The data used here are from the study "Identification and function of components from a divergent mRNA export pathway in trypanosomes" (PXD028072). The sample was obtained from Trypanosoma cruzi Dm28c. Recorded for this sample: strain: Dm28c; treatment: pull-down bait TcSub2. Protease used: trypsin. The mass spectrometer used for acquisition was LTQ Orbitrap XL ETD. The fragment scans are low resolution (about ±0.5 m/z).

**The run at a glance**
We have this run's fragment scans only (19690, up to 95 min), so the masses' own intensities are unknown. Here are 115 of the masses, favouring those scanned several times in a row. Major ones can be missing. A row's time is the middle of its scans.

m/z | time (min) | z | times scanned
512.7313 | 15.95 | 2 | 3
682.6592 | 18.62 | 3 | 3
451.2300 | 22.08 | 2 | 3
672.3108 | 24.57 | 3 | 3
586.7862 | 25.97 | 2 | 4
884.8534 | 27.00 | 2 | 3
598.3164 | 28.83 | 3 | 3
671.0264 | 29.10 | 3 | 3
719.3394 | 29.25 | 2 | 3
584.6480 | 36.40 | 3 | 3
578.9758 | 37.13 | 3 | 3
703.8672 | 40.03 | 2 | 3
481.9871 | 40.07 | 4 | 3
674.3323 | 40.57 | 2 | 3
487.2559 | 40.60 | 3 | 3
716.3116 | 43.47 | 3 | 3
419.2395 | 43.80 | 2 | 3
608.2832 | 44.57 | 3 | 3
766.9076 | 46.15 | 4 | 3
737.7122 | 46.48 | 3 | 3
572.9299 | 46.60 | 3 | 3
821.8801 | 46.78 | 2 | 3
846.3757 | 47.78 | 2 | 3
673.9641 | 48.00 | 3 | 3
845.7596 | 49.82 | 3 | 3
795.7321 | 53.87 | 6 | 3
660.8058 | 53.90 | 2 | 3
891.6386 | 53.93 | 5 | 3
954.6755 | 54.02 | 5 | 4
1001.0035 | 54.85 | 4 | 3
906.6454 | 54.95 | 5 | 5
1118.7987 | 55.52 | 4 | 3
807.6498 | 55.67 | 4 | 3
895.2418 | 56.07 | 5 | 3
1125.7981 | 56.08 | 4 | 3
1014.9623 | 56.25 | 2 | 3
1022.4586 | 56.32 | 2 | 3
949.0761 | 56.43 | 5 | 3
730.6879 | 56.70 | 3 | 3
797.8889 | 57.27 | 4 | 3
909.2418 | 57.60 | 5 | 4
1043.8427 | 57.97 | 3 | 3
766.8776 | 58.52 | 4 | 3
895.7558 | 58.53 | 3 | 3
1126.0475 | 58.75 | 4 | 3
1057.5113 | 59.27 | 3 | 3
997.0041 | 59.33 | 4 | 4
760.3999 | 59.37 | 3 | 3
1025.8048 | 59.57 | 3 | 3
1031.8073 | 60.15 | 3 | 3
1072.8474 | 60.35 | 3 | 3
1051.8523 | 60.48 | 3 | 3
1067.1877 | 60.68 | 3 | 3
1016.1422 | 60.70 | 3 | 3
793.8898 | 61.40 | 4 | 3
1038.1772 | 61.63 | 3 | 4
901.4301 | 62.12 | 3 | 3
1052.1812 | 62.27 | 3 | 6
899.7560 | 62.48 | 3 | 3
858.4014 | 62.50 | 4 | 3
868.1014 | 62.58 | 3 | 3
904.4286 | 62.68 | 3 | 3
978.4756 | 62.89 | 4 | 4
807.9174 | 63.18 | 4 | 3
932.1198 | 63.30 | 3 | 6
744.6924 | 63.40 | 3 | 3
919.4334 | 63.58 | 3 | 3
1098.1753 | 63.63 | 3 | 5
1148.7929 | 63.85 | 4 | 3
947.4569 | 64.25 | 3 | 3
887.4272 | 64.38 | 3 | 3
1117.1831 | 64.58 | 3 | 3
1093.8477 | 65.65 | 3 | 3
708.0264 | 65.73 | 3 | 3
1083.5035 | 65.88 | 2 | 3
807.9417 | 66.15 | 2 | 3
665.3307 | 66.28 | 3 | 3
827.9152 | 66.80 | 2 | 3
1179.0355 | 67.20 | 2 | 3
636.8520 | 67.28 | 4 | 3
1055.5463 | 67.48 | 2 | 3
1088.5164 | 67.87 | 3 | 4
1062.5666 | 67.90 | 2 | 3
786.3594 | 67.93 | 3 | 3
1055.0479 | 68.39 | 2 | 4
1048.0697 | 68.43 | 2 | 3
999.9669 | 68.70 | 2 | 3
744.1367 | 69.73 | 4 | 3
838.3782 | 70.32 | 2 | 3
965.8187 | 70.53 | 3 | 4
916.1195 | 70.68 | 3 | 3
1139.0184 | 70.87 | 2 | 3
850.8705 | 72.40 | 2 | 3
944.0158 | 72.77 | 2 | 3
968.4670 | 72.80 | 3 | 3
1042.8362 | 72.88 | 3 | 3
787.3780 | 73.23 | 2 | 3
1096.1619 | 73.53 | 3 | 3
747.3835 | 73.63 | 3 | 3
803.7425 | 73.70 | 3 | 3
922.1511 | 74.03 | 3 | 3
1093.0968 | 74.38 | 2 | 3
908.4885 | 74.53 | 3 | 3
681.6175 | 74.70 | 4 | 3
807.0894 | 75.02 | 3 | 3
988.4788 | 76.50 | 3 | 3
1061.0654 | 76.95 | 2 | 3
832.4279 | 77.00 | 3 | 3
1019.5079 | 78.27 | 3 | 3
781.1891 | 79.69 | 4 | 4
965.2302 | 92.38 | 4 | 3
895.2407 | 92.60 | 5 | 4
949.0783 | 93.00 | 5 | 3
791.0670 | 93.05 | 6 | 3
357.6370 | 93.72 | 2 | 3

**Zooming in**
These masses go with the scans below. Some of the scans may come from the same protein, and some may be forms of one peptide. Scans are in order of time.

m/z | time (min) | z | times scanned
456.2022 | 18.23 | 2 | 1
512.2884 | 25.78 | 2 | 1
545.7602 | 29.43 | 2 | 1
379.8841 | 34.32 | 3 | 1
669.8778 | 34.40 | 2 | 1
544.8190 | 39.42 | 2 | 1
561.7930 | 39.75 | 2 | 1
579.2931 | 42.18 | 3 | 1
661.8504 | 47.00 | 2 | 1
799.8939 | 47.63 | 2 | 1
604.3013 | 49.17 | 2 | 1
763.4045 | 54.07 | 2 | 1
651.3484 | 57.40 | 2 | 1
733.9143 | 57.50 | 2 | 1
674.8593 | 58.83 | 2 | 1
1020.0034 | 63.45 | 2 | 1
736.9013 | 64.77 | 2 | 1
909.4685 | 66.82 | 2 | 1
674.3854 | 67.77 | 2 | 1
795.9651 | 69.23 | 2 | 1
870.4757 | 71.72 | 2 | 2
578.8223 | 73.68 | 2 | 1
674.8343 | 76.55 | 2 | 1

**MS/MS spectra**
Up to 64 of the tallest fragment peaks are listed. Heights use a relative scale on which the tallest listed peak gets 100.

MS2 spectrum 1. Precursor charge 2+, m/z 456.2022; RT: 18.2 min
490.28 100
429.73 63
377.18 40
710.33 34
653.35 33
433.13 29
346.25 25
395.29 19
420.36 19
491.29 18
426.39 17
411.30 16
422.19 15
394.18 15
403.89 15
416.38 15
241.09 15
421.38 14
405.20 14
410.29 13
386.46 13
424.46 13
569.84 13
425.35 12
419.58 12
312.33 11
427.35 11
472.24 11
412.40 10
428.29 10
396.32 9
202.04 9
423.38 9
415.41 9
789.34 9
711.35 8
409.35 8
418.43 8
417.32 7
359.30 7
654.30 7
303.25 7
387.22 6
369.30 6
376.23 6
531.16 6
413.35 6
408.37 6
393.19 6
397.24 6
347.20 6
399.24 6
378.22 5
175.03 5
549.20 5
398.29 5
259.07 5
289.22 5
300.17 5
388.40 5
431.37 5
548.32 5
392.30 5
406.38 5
Sequence: SNGYGSGGGR [0.99]
Assignments:
* 175.03 = y1+
* 289.22 = y3+
* 346.25 = y4+
* 433.13 = y5+
* 490.28 = y6+
* 653.35 = y7+
* 710.33 = y8+
* 202.04 = b2+
* 259.07 = b3+
* 422.19 = b4+
* 472.24 = y6-H2O+
* 241.09 = b3-H2O+
* 405.20 = b4-NH3+
* 548.32 = b6-H2O+
* 549.20 = b6-NH3+
* 394.18 = a4+
* 406.38 = b4-NH3+ 13C
* 491.29 = y6+ 13C
* 654.30 = y7+ 13C
* 711.35 = y8+ 13C

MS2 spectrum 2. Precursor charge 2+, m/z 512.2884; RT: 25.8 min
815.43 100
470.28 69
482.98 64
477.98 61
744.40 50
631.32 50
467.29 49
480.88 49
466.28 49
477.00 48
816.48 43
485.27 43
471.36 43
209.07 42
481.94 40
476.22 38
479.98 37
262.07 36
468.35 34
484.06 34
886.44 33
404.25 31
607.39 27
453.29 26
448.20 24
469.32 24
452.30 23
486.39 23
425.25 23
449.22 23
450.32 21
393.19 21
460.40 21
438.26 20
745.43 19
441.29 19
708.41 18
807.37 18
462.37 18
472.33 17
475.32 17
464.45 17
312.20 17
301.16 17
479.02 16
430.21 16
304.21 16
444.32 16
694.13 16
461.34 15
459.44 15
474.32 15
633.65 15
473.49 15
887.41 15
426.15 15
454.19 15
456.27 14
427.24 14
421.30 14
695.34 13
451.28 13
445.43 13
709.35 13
Sequence: HAAISQQLR [0.99]
Assignments:
* 631.32 = y5+
* 744.40 = y6+
* 815.43 = y7+
* 886.44 = y8+
* 209.07 = b2+
* 393.19 = b4+
* 262.07 = b3-H2O+
* 745.43 = y6+ 13C
* 816.48 = y7+ 13C
* 887.41 = y8+ 13C

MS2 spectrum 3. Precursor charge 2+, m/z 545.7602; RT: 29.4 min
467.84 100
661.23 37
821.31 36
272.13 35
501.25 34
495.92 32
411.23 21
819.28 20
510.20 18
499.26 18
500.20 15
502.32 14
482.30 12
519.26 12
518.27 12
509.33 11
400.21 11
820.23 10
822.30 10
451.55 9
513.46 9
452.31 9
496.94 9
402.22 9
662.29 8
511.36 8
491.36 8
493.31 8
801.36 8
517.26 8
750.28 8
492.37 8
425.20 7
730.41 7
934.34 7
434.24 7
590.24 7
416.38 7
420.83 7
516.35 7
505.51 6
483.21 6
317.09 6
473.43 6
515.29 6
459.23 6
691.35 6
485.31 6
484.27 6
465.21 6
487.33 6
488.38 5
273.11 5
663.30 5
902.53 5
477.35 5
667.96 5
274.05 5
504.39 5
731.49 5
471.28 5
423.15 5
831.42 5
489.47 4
Sequence: GVIC(+57.02)C(+57.02)TQPR [0.99]
Assignments:
* 272.13 = y2+
* 400.21 = y3+
* 501.25 = y4+
* 661.23 = y5+
* 821.31 = y6+
* 411.23 = y6++
* 934.34 = y7+
* 467.84 = y7++
* 517.26 = y8++
* 590.24 = b5+
* 691.35 = b6+
* 819.28 = b7+
* 801.36 = b7-H2O+
* 402.22 = a4+ or y6-H2O++
* 502.32 = y4+ 13C
* 662.29 = y5+ 13C
* 820.23 = b7+ 13C
* 822.30 = y6+ 13C

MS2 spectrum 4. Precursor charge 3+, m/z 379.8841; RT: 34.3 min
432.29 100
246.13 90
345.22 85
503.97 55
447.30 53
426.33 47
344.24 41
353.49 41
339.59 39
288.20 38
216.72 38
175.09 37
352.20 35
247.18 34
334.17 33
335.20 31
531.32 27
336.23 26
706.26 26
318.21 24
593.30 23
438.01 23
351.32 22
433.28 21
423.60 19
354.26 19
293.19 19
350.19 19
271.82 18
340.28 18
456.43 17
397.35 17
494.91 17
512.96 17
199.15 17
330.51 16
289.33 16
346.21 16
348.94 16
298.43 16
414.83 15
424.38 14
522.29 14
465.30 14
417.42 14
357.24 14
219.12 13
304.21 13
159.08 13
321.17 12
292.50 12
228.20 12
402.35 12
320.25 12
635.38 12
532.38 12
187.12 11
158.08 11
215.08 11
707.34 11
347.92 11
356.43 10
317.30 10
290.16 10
Sequence: ILHVDGASVAR [0.99]
Assignments:
* 175.09 = y1+
* 246.13 = y2+
* 345.22 = y3+
* 432.29 = y4+
* 216.72 = y4++
* 456.43 = y9++
* 512.96 = y10++
* 635.38 = b6+
* 318.21 = b6++
* 353.49 = b7++
* 397.35 = b8++
* 158.08 = y1-NH3+
* 199.15 = a2+
* 433.28 = y4+ 13C

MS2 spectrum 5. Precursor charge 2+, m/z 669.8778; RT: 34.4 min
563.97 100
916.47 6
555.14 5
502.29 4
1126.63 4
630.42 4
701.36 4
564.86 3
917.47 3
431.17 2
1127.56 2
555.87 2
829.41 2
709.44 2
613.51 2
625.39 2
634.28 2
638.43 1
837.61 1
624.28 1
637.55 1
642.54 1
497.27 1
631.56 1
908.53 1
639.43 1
Sequence: IVPISQAQAQQR [0.99]
Assignments:
* 502.29 = y4+
* 630.42 = y5+
* 701.36 = y6+
* 916.47 = y8+
* 1126.63 = y10+
* 563.97 = y10++
* 638.43 = b6+
* 709.44 = b7+
* 908.53 = b9+
* 631.56 = y5+ 13C
* 917.47 = y8+ 13C
* 1127.56 = y10+ 13C

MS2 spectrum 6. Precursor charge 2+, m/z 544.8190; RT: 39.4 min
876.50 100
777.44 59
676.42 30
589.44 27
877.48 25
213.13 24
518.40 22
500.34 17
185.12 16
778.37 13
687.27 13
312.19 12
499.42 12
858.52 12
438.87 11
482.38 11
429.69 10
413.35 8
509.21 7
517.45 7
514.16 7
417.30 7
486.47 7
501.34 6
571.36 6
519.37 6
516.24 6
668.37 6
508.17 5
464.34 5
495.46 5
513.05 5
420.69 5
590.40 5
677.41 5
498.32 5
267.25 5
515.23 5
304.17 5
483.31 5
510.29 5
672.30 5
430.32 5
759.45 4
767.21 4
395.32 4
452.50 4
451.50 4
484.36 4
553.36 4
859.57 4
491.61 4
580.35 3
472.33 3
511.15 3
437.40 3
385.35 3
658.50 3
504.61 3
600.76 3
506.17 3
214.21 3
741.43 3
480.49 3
Sequence: VIVTSATLER [0.99]
Assignments:
* 304.17 = y2+
* 417.30 = y3+
* 518.40 = y4+
* 589.44 = y5+
* 676.42 = y6+
* 777.44 = y7+
* 876.50 = y8+
* 438.87 = y8++
* 213.13 = b2+
* 312.19 = b3+
* 413.35 = b4+
* 500.34 = b5+
* 759.45 = y7-H2O+
* 858.52 = y8-H2O+
* 395.32 = b4-H2O+
* 482.38 = b5-H2O+
* 553.36 = b6-H2O+
* 185.12 = a2+
* 385.35 = a4+
* 472.33 = a5+
* 483.31 = b5-H2O+ 13C
* 519.37 = y4+ 13C
* 590.40 = y5+ 13C
* 677.41 = y6+ 13C
* 778.37 = y7+ 13C
* 877.48 = y8+ 13C

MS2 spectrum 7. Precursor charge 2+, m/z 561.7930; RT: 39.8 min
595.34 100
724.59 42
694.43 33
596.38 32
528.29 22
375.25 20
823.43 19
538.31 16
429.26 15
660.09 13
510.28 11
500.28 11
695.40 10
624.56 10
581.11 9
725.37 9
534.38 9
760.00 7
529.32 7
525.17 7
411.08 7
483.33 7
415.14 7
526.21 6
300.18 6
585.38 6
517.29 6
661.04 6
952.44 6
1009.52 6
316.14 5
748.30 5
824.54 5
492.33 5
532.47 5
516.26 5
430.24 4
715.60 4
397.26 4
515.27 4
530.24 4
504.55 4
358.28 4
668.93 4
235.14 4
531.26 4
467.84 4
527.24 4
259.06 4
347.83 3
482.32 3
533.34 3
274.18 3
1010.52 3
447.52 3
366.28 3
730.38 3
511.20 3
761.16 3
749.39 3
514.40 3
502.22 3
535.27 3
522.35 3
Sequence: LGEEVGYTVR [0.99]
Assignments:
* 274.18 = y2+
* 375.25 = y3+
* 538.31 = y4+
* 595.34 = y5+
* 694.43 = y6+
* 823.43 = y7+
* 952.44 = y8+
* 1009.52 = y9+
* 300.18 = b3+
* 429.26 = b4+
* 528.29 = b5+
* 585.38 = b6+
* 748.30 = b7+
* 358.28 = y3-NH3+
* 510.28 = b5-H2O+
* 730.38 = b7-H2O+
* 500.28 = a5+
* 430.24 = b4+ 13C
* 511.20 = b5-H2O+ 13C
* 529.32 = b5+ 13C
* 596.38 = y5+ 13C
* 695.40 = y6+ 13C
* 749.39 = b7+ 13C
* 824.54 = y7+ 13C
* 1010.52 = y9+ 13C

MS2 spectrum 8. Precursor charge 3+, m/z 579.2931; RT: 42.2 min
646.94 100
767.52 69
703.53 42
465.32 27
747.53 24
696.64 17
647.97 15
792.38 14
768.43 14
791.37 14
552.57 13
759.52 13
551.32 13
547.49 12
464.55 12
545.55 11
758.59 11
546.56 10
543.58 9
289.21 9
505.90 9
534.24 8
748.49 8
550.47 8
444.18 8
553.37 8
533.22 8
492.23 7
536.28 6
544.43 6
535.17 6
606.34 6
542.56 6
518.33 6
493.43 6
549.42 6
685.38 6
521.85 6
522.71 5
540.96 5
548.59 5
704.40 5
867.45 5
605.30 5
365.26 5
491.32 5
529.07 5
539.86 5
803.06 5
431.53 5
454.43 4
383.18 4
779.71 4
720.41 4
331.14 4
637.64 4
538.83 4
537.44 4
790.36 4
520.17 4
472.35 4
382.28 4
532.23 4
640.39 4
Sequence: TTQIPQYLAEHGYSK [0.95]
Assignments:
* 720.41 = y6+
* 791.37 = y7+
* 534.24 = y9++
* 646.94 = y11++
* 703.53 = y12++
* 767.52 = y13++
* 331.14 = b3+
* 758.59 = y13-H2O++

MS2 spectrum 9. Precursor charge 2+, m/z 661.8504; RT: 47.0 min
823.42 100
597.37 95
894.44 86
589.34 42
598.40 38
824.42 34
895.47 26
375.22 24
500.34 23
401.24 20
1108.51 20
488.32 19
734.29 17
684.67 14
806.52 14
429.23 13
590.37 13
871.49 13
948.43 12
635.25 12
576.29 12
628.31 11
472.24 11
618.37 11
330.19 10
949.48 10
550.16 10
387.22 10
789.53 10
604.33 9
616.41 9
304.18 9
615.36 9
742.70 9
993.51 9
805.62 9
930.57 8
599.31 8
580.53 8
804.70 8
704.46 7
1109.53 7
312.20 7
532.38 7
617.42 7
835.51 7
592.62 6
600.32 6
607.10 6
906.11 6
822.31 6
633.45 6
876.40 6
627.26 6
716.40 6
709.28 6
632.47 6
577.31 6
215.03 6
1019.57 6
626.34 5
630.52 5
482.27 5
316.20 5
Sequence: ITDVAYATLAER [0.99]
Assignments:
* 304.18 = y2+
* 375.22 = y3+
* 488.32 = y4+
* 589.34 = y5+
* 823.42 = y7+
* 894.44 = y8+
* 993.51 = y9+
* 1108.51 = y10+
* 215.03 = b2+
* 330.19 = b3+
* 429.23 = b4+
* 500.34 = b5+
* 734.29 = b7+
* 835.51 = b8+
* 948.43 = b9+
* 1019.57 = b10+
* 876.40 = y8-H2O+
* 312.20 = b3-H2O+
* 482.27 = b5-H2O+
* 716.40 = b7-H2O+
* 930.57 = b9-H2O+
* 401.24 = a4+
* 472.24 = a5+
* 590.37 = y5+ 13C
* 824.42 = y7+ 13C
* 895.47 = y8+ 13C
* 1109.53 = y10+ 13C

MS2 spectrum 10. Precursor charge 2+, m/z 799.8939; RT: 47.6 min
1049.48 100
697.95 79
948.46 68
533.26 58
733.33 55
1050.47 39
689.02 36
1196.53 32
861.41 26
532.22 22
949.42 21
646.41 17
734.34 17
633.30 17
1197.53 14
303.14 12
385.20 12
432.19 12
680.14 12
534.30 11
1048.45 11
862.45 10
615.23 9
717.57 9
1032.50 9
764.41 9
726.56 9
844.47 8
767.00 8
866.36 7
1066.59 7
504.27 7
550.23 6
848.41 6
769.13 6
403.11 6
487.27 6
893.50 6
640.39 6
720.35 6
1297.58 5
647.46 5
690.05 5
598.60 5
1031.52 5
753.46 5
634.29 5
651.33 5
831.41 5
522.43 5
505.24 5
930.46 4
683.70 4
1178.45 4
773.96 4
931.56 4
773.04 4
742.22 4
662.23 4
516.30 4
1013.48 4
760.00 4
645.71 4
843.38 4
Sequence: FGPTFTSQSITEQR [0.99]
Assignments:
* 303.14 = y2+
* 432.19 = y3+
* 533.26 = y4+
* 646.41 = y5+
* 733.33 = y6+
* 861.41 = y7+
* 948.46 = y8+
* 1049.48 = y9+
* 1196.53 = y10+
* 1297.58 = y11+
* 697.95 = y12++
* 726.56 = y13++
* 403.11 = b4+
* 550.23 = b5+
* 651.33 = b6+
* 866.36 = b8+
* 1066.59 = b10+
* 843.38 = y7-H2O+
* 844.47 = y7-NH3+
* 930.46 = y8-H2O+
* 1031.52 = y9-H2O+
* 1032.50 = y9-NH3+
* 689.02 = y12-H2O++
* 717.57 = y13-H2O++
* 385.20 = b4-H2O+
* 532.22 = b5-H2O+
* 633.30 = b6-H2O+
* 720.35 = b7-H2O+
* 848.41 = b8-H2O+
* 1048.45 = b10-H2O+
* 534.30 = y4+ 13C
* 647.46 = y5+ 13C
* 734.34 = y6+ 13C
* 862.45 = y7+ 13C
* 949.42 = y8+ 13C
* 1050.47 = y9+ 13C
* 1197.53 = y10+ 13C

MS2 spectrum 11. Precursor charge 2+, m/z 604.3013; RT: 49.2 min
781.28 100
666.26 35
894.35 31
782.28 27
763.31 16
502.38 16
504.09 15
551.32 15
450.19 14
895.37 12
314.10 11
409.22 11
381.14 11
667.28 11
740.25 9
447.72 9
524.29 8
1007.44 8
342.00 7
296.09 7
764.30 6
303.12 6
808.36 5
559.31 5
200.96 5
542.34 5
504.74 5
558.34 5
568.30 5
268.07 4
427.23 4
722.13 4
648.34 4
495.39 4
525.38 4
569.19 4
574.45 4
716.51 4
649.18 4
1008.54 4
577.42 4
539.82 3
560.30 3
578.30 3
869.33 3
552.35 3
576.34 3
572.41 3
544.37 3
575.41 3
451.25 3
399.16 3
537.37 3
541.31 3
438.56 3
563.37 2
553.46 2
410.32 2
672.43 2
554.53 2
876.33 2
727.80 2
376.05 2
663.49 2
Sequence: EALLDDTFQR [0.99]
Assignments:
* 303.12 = y2+
* 450.19 = y3+
* 551.32 = y4+
* 666.26 = y5+
* 781.28 = y6+
* 894.35 = y7+
* 447.72 = y7++
* 1007.44 = y8+
* 504.09 = y8++
* 200.96 = b2+
* 314.10 = b3+
* 427.23 = b4+
* 542.34 = b5+
* 648.34 = y5-H2O+
* 763.31 = y6-H2O+
* 876.33 = y7-H2O+
* 296.09 = b3-H2O+
* 409.22 = b4-H2O+
* 524.29 = b5-H2O+
* 740.25 = b7-H2O+
* 399.16 = a4+
* 410.32 = b4-H2O+ 13C
* 451.25 = y3+ 13C
* 552.35 = y4+ 13C
* 667.28 = y5+ 13C
* 782.28 = y6+ 13C
* 895.37 = y7+ 13C
* 1008.54 = y8+ 13C

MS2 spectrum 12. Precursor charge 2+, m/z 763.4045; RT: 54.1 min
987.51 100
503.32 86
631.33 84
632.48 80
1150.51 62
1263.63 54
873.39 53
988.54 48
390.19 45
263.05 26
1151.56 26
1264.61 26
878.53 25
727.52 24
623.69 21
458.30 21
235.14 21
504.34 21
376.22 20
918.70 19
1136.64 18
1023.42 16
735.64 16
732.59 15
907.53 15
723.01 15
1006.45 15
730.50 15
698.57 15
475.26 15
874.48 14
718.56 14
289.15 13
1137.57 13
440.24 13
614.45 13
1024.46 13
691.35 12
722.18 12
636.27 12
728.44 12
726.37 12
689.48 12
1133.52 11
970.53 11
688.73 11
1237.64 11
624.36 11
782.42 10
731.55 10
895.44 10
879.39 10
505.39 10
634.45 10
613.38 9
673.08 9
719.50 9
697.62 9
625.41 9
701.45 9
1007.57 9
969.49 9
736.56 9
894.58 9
Sequence: YVLYNELQLTNR [0.99]
Assignments:
* 289.15 = y2+
* 390.19 = y3+
* 503.32 = y4+
* 631.33 = y5+
* 873.39 = y7+
* 987.51 = y8+
* 1150.51 = y9+
* 1263.63 = y10+
* 263.05 = b2+
* 376.22 = b3+
* 782.42 = b6+
* 895.44 = b7+
* 1023.42 = b8+
* 1136.64 = b9+
* 1237.64 = b10+
* 726.37 = y6-H2O+
* 969.49 = y8-H2O+
* 1133.52 = y9-NH3+
* 636.27 = b5-NH3+
* 1006.45 = b8-NH3+
* 235.14 = a2+
* 504.34 = y4+ 13C
* 874.48 = y7+ 13C
* 988.54 = y8+ 13C
* 1007.57 = b8-NH3+ 13C
* 1024.46 = b8+ 13C
* 1137.57 = b9+ 13C
* 1151.56 = y9+ 13C
* 1264.61 = y10+ 13C

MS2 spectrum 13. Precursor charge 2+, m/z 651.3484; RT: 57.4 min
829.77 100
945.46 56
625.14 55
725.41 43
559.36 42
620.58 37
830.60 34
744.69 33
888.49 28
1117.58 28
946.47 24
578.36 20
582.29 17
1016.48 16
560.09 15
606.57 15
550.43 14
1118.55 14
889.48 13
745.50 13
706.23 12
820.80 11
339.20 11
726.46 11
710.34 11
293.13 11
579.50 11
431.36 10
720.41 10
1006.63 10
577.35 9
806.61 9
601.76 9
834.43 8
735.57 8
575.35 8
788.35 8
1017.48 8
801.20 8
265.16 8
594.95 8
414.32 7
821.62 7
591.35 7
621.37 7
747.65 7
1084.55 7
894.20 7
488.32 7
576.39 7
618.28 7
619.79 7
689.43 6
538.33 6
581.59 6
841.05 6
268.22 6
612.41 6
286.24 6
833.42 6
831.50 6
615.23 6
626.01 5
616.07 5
Sequence: AITAGYFFNVAK [0.99]
Assignments:
* 431.36 = y4+
* 578.36 = y5+
* 725.41 = y6+
* 888.49 = y7+
* 945.46 = y8+
* 1016.48 = y9+
* 1117.58 = y10+
* 559.36 = y10++
* 286.24 = b3+
* 577.35 = b6+
* 1084.55 = b10+
* 550.43 = y10-H2O++
* 268.22 = b3-H2O+
* 339.20 = b4-H2O+
* 726.46 = y6+ 13C
* 889.48 = y7+ 13C
* 946.47 = y8+ 13C
* 1017.48 = y9+ 13C
* 1118.55 = y10+ 13C

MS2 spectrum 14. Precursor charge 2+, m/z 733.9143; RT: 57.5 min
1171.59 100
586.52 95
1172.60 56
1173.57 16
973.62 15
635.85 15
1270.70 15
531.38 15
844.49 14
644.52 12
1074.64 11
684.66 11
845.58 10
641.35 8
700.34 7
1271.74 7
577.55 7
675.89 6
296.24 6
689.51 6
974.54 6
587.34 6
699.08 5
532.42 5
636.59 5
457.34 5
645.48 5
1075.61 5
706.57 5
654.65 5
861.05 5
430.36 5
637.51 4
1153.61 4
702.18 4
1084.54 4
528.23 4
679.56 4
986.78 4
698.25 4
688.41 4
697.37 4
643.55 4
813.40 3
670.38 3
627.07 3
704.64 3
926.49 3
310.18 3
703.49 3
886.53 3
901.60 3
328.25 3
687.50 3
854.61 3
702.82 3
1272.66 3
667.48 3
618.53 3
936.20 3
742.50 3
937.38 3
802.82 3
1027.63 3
Sequence: VPVPTEEALTALAR [0.99]
Assignments:
* 430.36 = y4+
* 531.38 = y5+
* 644.52 = y6+
* 844.49 = y8+
* 973.62 = y9+
* 1074.64 = y10+
* 1171.59 = y11+
* 586.52 = y11++
* 1270.70 = y12+
* 635.85 = y12++
* 684.66 = y13++
* 296.24 = b3+
* 1153.61 = y11-H2O+
* 532.42 = y5+ 13C
* 645.48 = y6+ 13C
* 845.58 = y8+ 13C
* 974.54 = y9+ 13C
* 1075.61 = y10+ 13C
* 1172.60 = y11+ 13C
* 1271.74 = y12+ 13C

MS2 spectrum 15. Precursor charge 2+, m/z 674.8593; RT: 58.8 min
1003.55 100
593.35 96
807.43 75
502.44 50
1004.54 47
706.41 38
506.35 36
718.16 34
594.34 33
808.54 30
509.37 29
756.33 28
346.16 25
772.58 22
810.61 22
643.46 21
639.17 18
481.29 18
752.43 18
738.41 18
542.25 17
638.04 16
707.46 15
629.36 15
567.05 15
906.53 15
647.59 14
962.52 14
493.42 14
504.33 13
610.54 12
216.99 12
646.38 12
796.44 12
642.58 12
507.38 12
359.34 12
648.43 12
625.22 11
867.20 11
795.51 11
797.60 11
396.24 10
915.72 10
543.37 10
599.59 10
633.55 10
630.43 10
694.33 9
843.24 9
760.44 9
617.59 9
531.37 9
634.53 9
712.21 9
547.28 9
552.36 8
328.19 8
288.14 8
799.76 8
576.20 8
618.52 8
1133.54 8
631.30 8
Sequence: TDEPVTLSFALR [0.99]
Assignments:
* 288.14 = y2+
* 359.34 = y3+
* 506.35 = y4+
* 593.35 = y5+
* 706.41 = y6+
* 807.43 = y7+
* 906.53 = y8+
* 1003.55 = y9+
* 502.44 = y9++
* 567.05 = y10++
* 216.99 = b2+
* 346.16 = b3+
* 542.25 = b5+
* 756.33 = b7+
* 576.20 = y5-NH3+
* 328.19 = b3-H2O+
* 625.22 = b6-H2O+
* 738.41 = b7-H2O+
* 962.52 = a9+
* 507.38 = y4+ 13C
* 594.34 = y5+ 13C
* 707.46 = y6+ 13C
* 808.54 = y7+ 13C
* 1004.54 = y9+ 13C

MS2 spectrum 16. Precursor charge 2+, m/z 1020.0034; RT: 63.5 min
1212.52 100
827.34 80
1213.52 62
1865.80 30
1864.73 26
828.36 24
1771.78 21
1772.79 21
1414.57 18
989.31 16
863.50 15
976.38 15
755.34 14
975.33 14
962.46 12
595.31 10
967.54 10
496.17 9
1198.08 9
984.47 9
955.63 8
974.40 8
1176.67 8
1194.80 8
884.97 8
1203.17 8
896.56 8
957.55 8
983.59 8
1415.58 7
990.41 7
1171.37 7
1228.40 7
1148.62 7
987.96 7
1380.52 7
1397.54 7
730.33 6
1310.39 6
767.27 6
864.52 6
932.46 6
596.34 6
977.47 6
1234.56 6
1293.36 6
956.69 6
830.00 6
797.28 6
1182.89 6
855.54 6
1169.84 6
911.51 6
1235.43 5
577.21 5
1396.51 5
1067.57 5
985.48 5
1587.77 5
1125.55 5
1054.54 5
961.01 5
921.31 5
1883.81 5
Sequence: (-17.03)-QRPFISDSYVGFNALADR [0.90]
Assignments:
* 863.50 = y8+
* 962.46 = y9+
* 1125.55 = y10+
* 1212.52 = y11+
* 1414.57 = y13+
* 1771.78 = y16+
* 827.34 = b7+
* 1176.67 = b10+
* 1380.52 = b12+
* 1864.73 = b17+
* 1396.51 = y13-H2O+
* 1397.54 = y13-NH3+
* 755.34 = y14-H2O++
* 955.63 = y17-H2O++
* 828.36 = b7+ 13C
* 864.52 = y8+ 13C
* 1213.52 = y11+ 13C
* 1415.58 = y13+ 13C
* 1772.79 = y16+ 13C
* 1865.80 = b17+ 13C

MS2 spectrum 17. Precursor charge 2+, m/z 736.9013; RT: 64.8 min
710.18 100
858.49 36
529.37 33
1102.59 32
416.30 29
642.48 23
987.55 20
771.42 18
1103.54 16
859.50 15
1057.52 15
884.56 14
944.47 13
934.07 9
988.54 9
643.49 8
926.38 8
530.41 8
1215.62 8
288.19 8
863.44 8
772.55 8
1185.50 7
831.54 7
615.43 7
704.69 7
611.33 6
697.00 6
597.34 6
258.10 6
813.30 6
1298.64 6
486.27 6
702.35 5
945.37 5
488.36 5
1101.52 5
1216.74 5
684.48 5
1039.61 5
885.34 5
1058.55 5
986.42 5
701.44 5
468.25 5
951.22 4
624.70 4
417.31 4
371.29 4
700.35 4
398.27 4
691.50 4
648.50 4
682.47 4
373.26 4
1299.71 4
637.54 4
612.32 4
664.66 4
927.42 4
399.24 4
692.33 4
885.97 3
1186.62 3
Sequence: SGLLDESELLQLR [0.99]
Assignments:
* 288.19 = y2+
* 416.30 = y3+
* 529.37 = y4+
* 642.48 = y5+
* 771.42 = y6+
* 858.49 = y7+
* 987.55 = y8+
* 1102.59 = y9+
* 1215.62 = y10+
* 258.10 = b3+
* 371.29 = b4+
* 486.27 = b5+
* 615.43 = b6+
* 702.35 = b7+
* 944.47 = b9+
* 1057.52 = b10+
* 1185.50 = b11+
* 1298.64 = b12+
* 398.27 = y3-H2O+
* 468.25 = b5-H2O+
* 597.34 = b6-H2O+
* 813.30 = b8-H2O+
* 926.38 = b9-H2O+
* 1039.61 = b10-H2O+
* 417.31 = y3+ 13C
* 530.41 = y4+ 13C
* 643.49 = y5+ 13C
* 772.55 = y6+ 13C
* 859.50 = y7+ 13C
* 927.42 = b9-H2O+ 13C
* 945.37 = b9+ 13C
* 988.54 = y8+ 13C
* 1058.55 = b10+ 13C
* 1103.54 = y9+ 13C
* 1186.62 = b11+ 13C
* 1216.74 = y10+ 13C
* 1299.71 = b12+ 13C

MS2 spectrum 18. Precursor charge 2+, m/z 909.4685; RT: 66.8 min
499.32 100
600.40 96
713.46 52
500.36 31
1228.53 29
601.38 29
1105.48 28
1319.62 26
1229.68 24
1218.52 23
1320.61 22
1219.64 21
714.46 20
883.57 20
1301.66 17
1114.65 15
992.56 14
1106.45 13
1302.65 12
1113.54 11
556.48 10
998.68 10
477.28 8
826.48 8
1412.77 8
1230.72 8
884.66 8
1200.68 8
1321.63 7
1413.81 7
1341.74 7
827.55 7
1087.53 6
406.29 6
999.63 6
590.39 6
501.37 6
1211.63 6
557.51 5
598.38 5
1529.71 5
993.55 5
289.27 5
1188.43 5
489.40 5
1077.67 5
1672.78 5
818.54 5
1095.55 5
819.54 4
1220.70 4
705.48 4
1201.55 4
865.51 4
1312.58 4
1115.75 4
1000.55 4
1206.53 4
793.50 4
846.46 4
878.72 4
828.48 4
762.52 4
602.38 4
Sequence: YLEALDDDGLLTPLGGR [0.99]
Assignments:
* 289.27 = y3+
* 499.32 = y5+
* 600.40 = y6+
* 713.46 = y7+
* 826.48 = y8+
* 883.57 = y9+
* 998.68 = y10+
* 1113.54 = y11+
* 1228.53 = y12+
* 1341.74 = y13+
* 1412.77 = y14+
* 406.29 = b3+
* 477.28 = b4+
* 590.39 = b5+
* 705.48 = b6+
* 992.56 = b9+
* 1105.48 = b10+
* 1218.52 = b11+
* 1319.62 = b12+
* 1529.71 = b14+
* 865.51 = y9-H2O+
* 1095.55 = y11-H2O+
* 1211.63 = y12-NH3+
* 1087.53 = b10-H2O+
* 1200.68 = b11-H2O+
* 1301.66 = b12-H2O+
* 500.36 = y5+ 13C
* 601.38 = y6+ 13C
* 714.46 = y7+ 13C
* 884.66 = y9+ 13C
* 993.55 = b9+ 13C
* 999.63 = y10+ 13C
* 1106.45 = b10+ 13C
* 1201.55 = b11-H2O+ 13C
* 1219.64 = b11+ 13C
* 1229.68 = y12+ 13C
* 1302.65 = b12-H2O+ 13C
* 1320.61 = b12+ 13C
* 1413.81 = y14+ 13C

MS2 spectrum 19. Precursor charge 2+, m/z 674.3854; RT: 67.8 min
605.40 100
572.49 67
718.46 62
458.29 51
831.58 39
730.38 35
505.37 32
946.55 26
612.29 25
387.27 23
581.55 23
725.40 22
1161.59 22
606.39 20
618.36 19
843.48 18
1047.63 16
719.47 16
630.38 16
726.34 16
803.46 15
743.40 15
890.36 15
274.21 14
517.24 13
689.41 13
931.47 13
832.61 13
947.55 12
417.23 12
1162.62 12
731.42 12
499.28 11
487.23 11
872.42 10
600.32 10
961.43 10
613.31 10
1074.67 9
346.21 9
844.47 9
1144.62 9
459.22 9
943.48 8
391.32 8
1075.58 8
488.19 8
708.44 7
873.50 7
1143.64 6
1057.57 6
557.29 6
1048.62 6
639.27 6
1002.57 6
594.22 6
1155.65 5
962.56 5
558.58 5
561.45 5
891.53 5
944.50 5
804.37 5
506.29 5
Sequence: SVNTDLLFAIVR [0.99]
Assignments:
* 274.21 = y2+
* 387.27 = y3+
* 458.29 = y4+
* 605.40 = y5+
* 718.46 = y6+
* 831.58 = y7+
* 946.55 = y8+
* 1047.63 = y9+
* 1161.59 = y10+
* 581.55 = y10++
* 517.24 = b5+
* 630.38 = b6+
* 743.40 = b7+
* 890.36 = b8+
* 961.43 = b9+
* 1074.67 = b10+
* 1143.64 = y10-H2O+
* 1144.62 = y10-NH3+
* 572.49 = y10-H2O++
* 499.28 = b5-H2O+
* 612.29 = b6-H2O+
* 725.40 = b7-H2O+
* 872.42 = b8-H2O+
* 943.48 = b9-H2O+
* 1057.57 = b10-NH3+
* 1155.65 = b11-H2O+
* 459.22 = y4+ 13C
* 606.39 = y5+ 13C
* 719.47 = y6+ 13C
* 832.61 = y7+ 13C
* 891.53 = b8+ 13C
* 947.55 = y8+ 13C
* 962.56 = b9+ 13C
* 1048.62 = y9+ 13C
* 1162.62 = y10+ 13C

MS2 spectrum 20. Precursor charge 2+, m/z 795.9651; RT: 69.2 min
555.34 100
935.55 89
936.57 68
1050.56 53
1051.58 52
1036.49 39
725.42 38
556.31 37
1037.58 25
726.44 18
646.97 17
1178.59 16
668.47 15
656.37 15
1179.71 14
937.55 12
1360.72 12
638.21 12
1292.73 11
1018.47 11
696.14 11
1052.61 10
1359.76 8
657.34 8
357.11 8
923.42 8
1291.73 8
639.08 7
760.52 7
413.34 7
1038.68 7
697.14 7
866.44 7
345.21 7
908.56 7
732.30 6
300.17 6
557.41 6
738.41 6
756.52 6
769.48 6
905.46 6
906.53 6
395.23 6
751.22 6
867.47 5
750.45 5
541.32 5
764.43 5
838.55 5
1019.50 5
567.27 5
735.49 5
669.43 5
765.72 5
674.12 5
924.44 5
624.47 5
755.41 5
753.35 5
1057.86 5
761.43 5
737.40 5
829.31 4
Sequence: EAVLQDPLGLPIIGR [0.99]
Assignments:
* 345.21 = y3+
* 555.34 = y5+
* 668.47 = y6+
* 725.42 = y7+
* 838.55 = y8+
* 935.55 = y9+
* 1050.56 = y10+
* 1178.59 = y11+
* 1291.73 = y12+
* 696.14 = y13++
* 300.17 = b3+
* 413.34 = b4+
* 541.32 = b5+
* 656.37 = b6+
* 753.35 = b7+
* 866.44 = b8+
* 923.42 = b9+
* 1036.49 = b10+
* 1359.76 = b13+
* 395.23 = b4-H2O+
* 638.21 = b6-H2O+
* 905.46 = b9-H2O+
* 1018.47 = b10-H2O+
* 556.31 = y5+ 13C
* 657.34 = b6+ 13C
* 669.43 = y6+ 13C
* 726.44 = y7+ 13C
* 924.44 = b9+ 13C
* 936.57 = y9+ 13C
* 1037.58 = b10+ 13C
* 1179.71 = y11+ 13C

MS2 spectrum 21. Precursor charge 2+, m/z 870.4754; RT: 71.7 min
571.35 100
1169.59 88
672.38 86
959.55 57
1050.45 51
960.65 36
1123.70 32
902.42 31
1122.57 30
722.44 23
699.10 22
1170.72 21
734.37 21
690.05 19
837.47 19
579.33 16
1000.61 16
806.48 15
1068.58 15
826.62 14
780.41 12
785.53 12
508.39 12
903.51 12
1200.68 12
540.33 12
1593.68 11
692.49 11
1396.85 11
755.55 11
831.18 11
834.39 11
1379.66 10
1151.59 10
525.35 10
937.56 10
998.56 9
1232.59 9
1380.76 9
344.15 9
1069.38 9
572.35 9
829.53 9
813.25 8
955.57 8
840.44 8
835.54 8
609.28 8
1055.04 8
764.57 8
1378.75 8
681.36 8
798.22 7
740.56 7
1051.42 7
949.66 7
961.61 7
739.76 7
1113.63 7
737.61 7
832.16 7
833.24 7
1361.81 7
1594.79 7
Sequence: (+42.01)-TEAPVSLQSLTPLDVK [0.99]
Assignments:
* 571.35 = y5+
* 672.38 = y6+
* 785.53 = y7+
* 1000.61 = y9+
* 1113.63 = y10+
* 1200.68 = y11+
* 1396.85 = y13+
* 699.10 = y13++
* 734.37 = y14++
* 344.15 = b3+
* 540.33 = b5+
* 740.56 = b7+
* 955.57 = b9+
* 1068.58 = b10+
* 1169.59 = b11+
* 1379.66 = b13+
* 1378.75 = y13-H2O+
* 690.05 = y13-H2O++
* 609.28 = b6-H2O+
* 722.44 = b7-H2O+
* 937.56 = b9-H2O+
* 1151.59 = b11-H2O+
* 1361.81 = b13-H2O+
* 840.44 = a8+
* 572.35 = y5+ 13C
* 1069.38 = b10+ 13C
* 1170.72 = b11+ 13C
* 1380.76 = b13+ 13C

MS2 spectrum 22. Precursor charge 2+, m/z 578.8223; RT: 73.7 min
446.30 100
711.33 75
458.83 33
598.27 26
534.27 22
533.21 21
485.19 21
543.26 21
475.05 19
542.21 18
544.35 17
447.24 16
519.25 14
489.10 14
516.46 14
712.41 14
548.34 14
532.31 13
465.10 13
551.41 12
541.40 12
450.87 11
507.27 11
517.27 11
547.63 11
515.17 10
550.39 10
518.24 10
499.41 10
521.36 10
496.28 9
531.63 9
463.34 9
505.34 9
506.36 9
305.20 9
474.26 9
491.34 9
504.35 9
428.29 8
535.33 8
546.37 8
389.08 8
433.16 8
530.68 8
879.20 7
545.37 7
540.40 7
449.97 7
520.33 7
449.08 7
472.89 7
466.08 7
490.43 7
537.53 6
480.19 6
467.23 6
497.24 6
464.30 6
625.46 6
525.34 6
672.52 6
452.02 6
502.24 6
Sequence: (-17.03)-QEPFLLGTLR [0.95]
Assignments:
* 389.08 = y3+
* 446.30 = y4+
* 672.52 = y6+
* 458.83 = y8++
* 485.19 = b4+
* 598.27 = b5+
* 711.33 = b6+
* 428.29 = y4-H2O+
* 447.24 = y4+ 13C
* 712.41 = b6+ 13C

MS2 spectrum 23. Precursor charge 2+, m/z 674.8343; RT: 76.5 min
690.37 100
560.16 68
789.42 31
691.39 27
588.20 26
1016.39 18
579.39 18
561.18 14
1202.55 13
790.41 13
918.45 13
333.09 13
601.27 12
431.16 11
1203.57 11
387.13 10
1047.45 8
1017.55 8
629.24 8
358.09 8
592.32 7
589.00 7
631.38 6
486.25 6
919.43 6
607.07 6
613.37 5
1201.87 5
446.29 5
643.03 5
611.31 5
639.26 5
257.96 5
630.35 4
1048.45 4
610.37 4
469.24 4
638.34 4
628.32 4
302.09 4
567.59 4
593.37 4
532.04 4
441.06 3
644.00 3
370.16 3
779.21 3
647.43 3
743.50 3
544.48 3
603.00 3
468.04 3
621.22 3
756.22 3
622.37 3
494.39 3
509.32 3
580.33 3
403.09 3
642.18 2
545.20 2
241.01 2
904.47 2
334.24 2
Sequence: (+42.01)-MQEEVPFLWK [0.99]
Assignments:
* 333.09 = y2+
* 446.29 = y3+
* 690.37 = y5+
* 789.42 = y6+
* 918.45 = y7+
* 1047.45 = y8+
* 588.20 = y9++
* 302.09 = b2+
* 431.16 = b3+
* 560.16 = b4+
* 756.22 = b6+
* 1016.39 = b8+
* 1202.55 = b9+
* 579.39 = y9-H2O++
* 642.18 = b5-NH3+
* 403.09 = a3+
* 561.18 = b4+ 13C
* 691.39 = y5+ 13C
* 790.41 = y6+ 13C
* 919.43 = y7+ 13C
* 1017.55 = b8+ 13C
* 1048.45 = y8+ 13C
* 1203.57 = b9+ 13C

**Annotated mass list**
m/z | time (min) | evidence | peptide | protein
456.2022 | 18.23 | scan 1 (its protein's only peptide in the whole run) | SNGYGSGGGR | RNA helicase (A0A2V2W0M9) (rests on one peptide)
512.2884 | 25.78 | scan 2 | HAAISQQLR | a variant or close relative of RNA helicase (V5BPV3)
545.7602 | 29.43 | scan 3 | GVIC(+57.02)C(+57.02)TQPR | RNA helicase (V5BPV3)
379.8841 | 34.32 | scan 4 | ILHVDGASVAR | DNA polymerase sigma (V5B877)
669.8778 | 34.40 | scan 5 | IVPISQAQAQQR | RNA helicase (V5BPV3)
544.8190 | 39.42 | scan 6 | VIVTSATLER | RNA helicase (V5BPV3)
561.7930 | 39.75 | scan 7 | LGEEVGYTVR | RNA helicase (V5BPV3)
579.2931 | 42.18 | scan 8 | TTQIPQYLAEHGYSK | RNA helicase (V5BPV3)
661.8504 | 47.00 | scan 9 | ITDVAYATLAER | RNA helicase (V5BPV3)
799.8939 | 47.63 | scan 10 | FGPTFTSQSITEQR | RNA helicase (V5BPV3)
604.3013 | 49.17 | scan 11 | EALLDDTFQR | RNA helicase (V5BPV3)
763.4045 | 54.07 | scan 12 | YVLYNELQLTNR | RNA helicase (V5BPV3)
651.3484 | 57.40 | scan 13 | AITAGYFFNVAK | RNA helicase (V5BPV3)
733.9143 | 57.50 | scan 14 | VPVPTEEALTALAR | DNA polymerase sigma (V5B877)
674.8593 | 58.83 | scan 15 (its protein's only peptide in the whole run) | TDEPVTLSFALR | DNA sliding clamp PCNA (V5DL99) (rests on one peptide)
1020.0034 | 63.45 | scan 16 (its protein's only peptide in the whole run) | (-17.03)-QRPFISDSYVGFNALADR | Transcription elongation factor SPT6 (V5B3D2) (rests on one peptide)
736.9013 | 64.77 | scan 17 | SGLLDESELLQLR | RNA helicase (V5BPV3)
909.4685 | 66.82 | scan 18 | YLEALDDDGLLTPLGGR | RNA helicase (V5BPV3)
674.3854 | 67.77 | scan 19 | SVNTDLLFAIVR | RNA helicase (V5BPV3)
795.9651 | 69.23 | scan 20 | EAVLQDPLGLPIIGR | D-alanyl-glycyl endopeptidase-like protein (A0A2V2VQW7)
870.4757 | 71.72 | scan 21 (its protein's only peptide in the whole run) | (+42.01)-TEAPVSLQSLTPLDVK | ER membrane protein complex subunit 2 (V5B876) (rests on one peptide)
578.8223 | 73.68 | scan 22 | (-17.03)-QEPFLLGTLR | D-alanyl-glycyl endopeptidase-like protein (A0A2V2VQW7)
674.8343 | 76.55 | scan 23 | (+42.01)-MQEEVPFLWK | RNA helicase (V5BPV3)

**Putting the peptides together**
- Scans 2, 3, 5, 6, 7, 8, 9, 10, 11, 12, 13, 17, 18, 19 and 23: 15 peptides of RNA helicase (TCDM_04813, V5BPV3) or of its close relatives.
- Scans 4 and 14: 2 peptides of DNA polymerase sigma (TCDM_01722, V5B877). These scans cover residues 449-462 and 698-708 of its 801 residues.
- Scans 20 and 22: 2 peptides of D-alanyl-glycyl endopeptidase-like protein (C4B63_11g59, A0A2V2VQW7). These scans cover residues 98-107 and 264-278 of its 294 residues.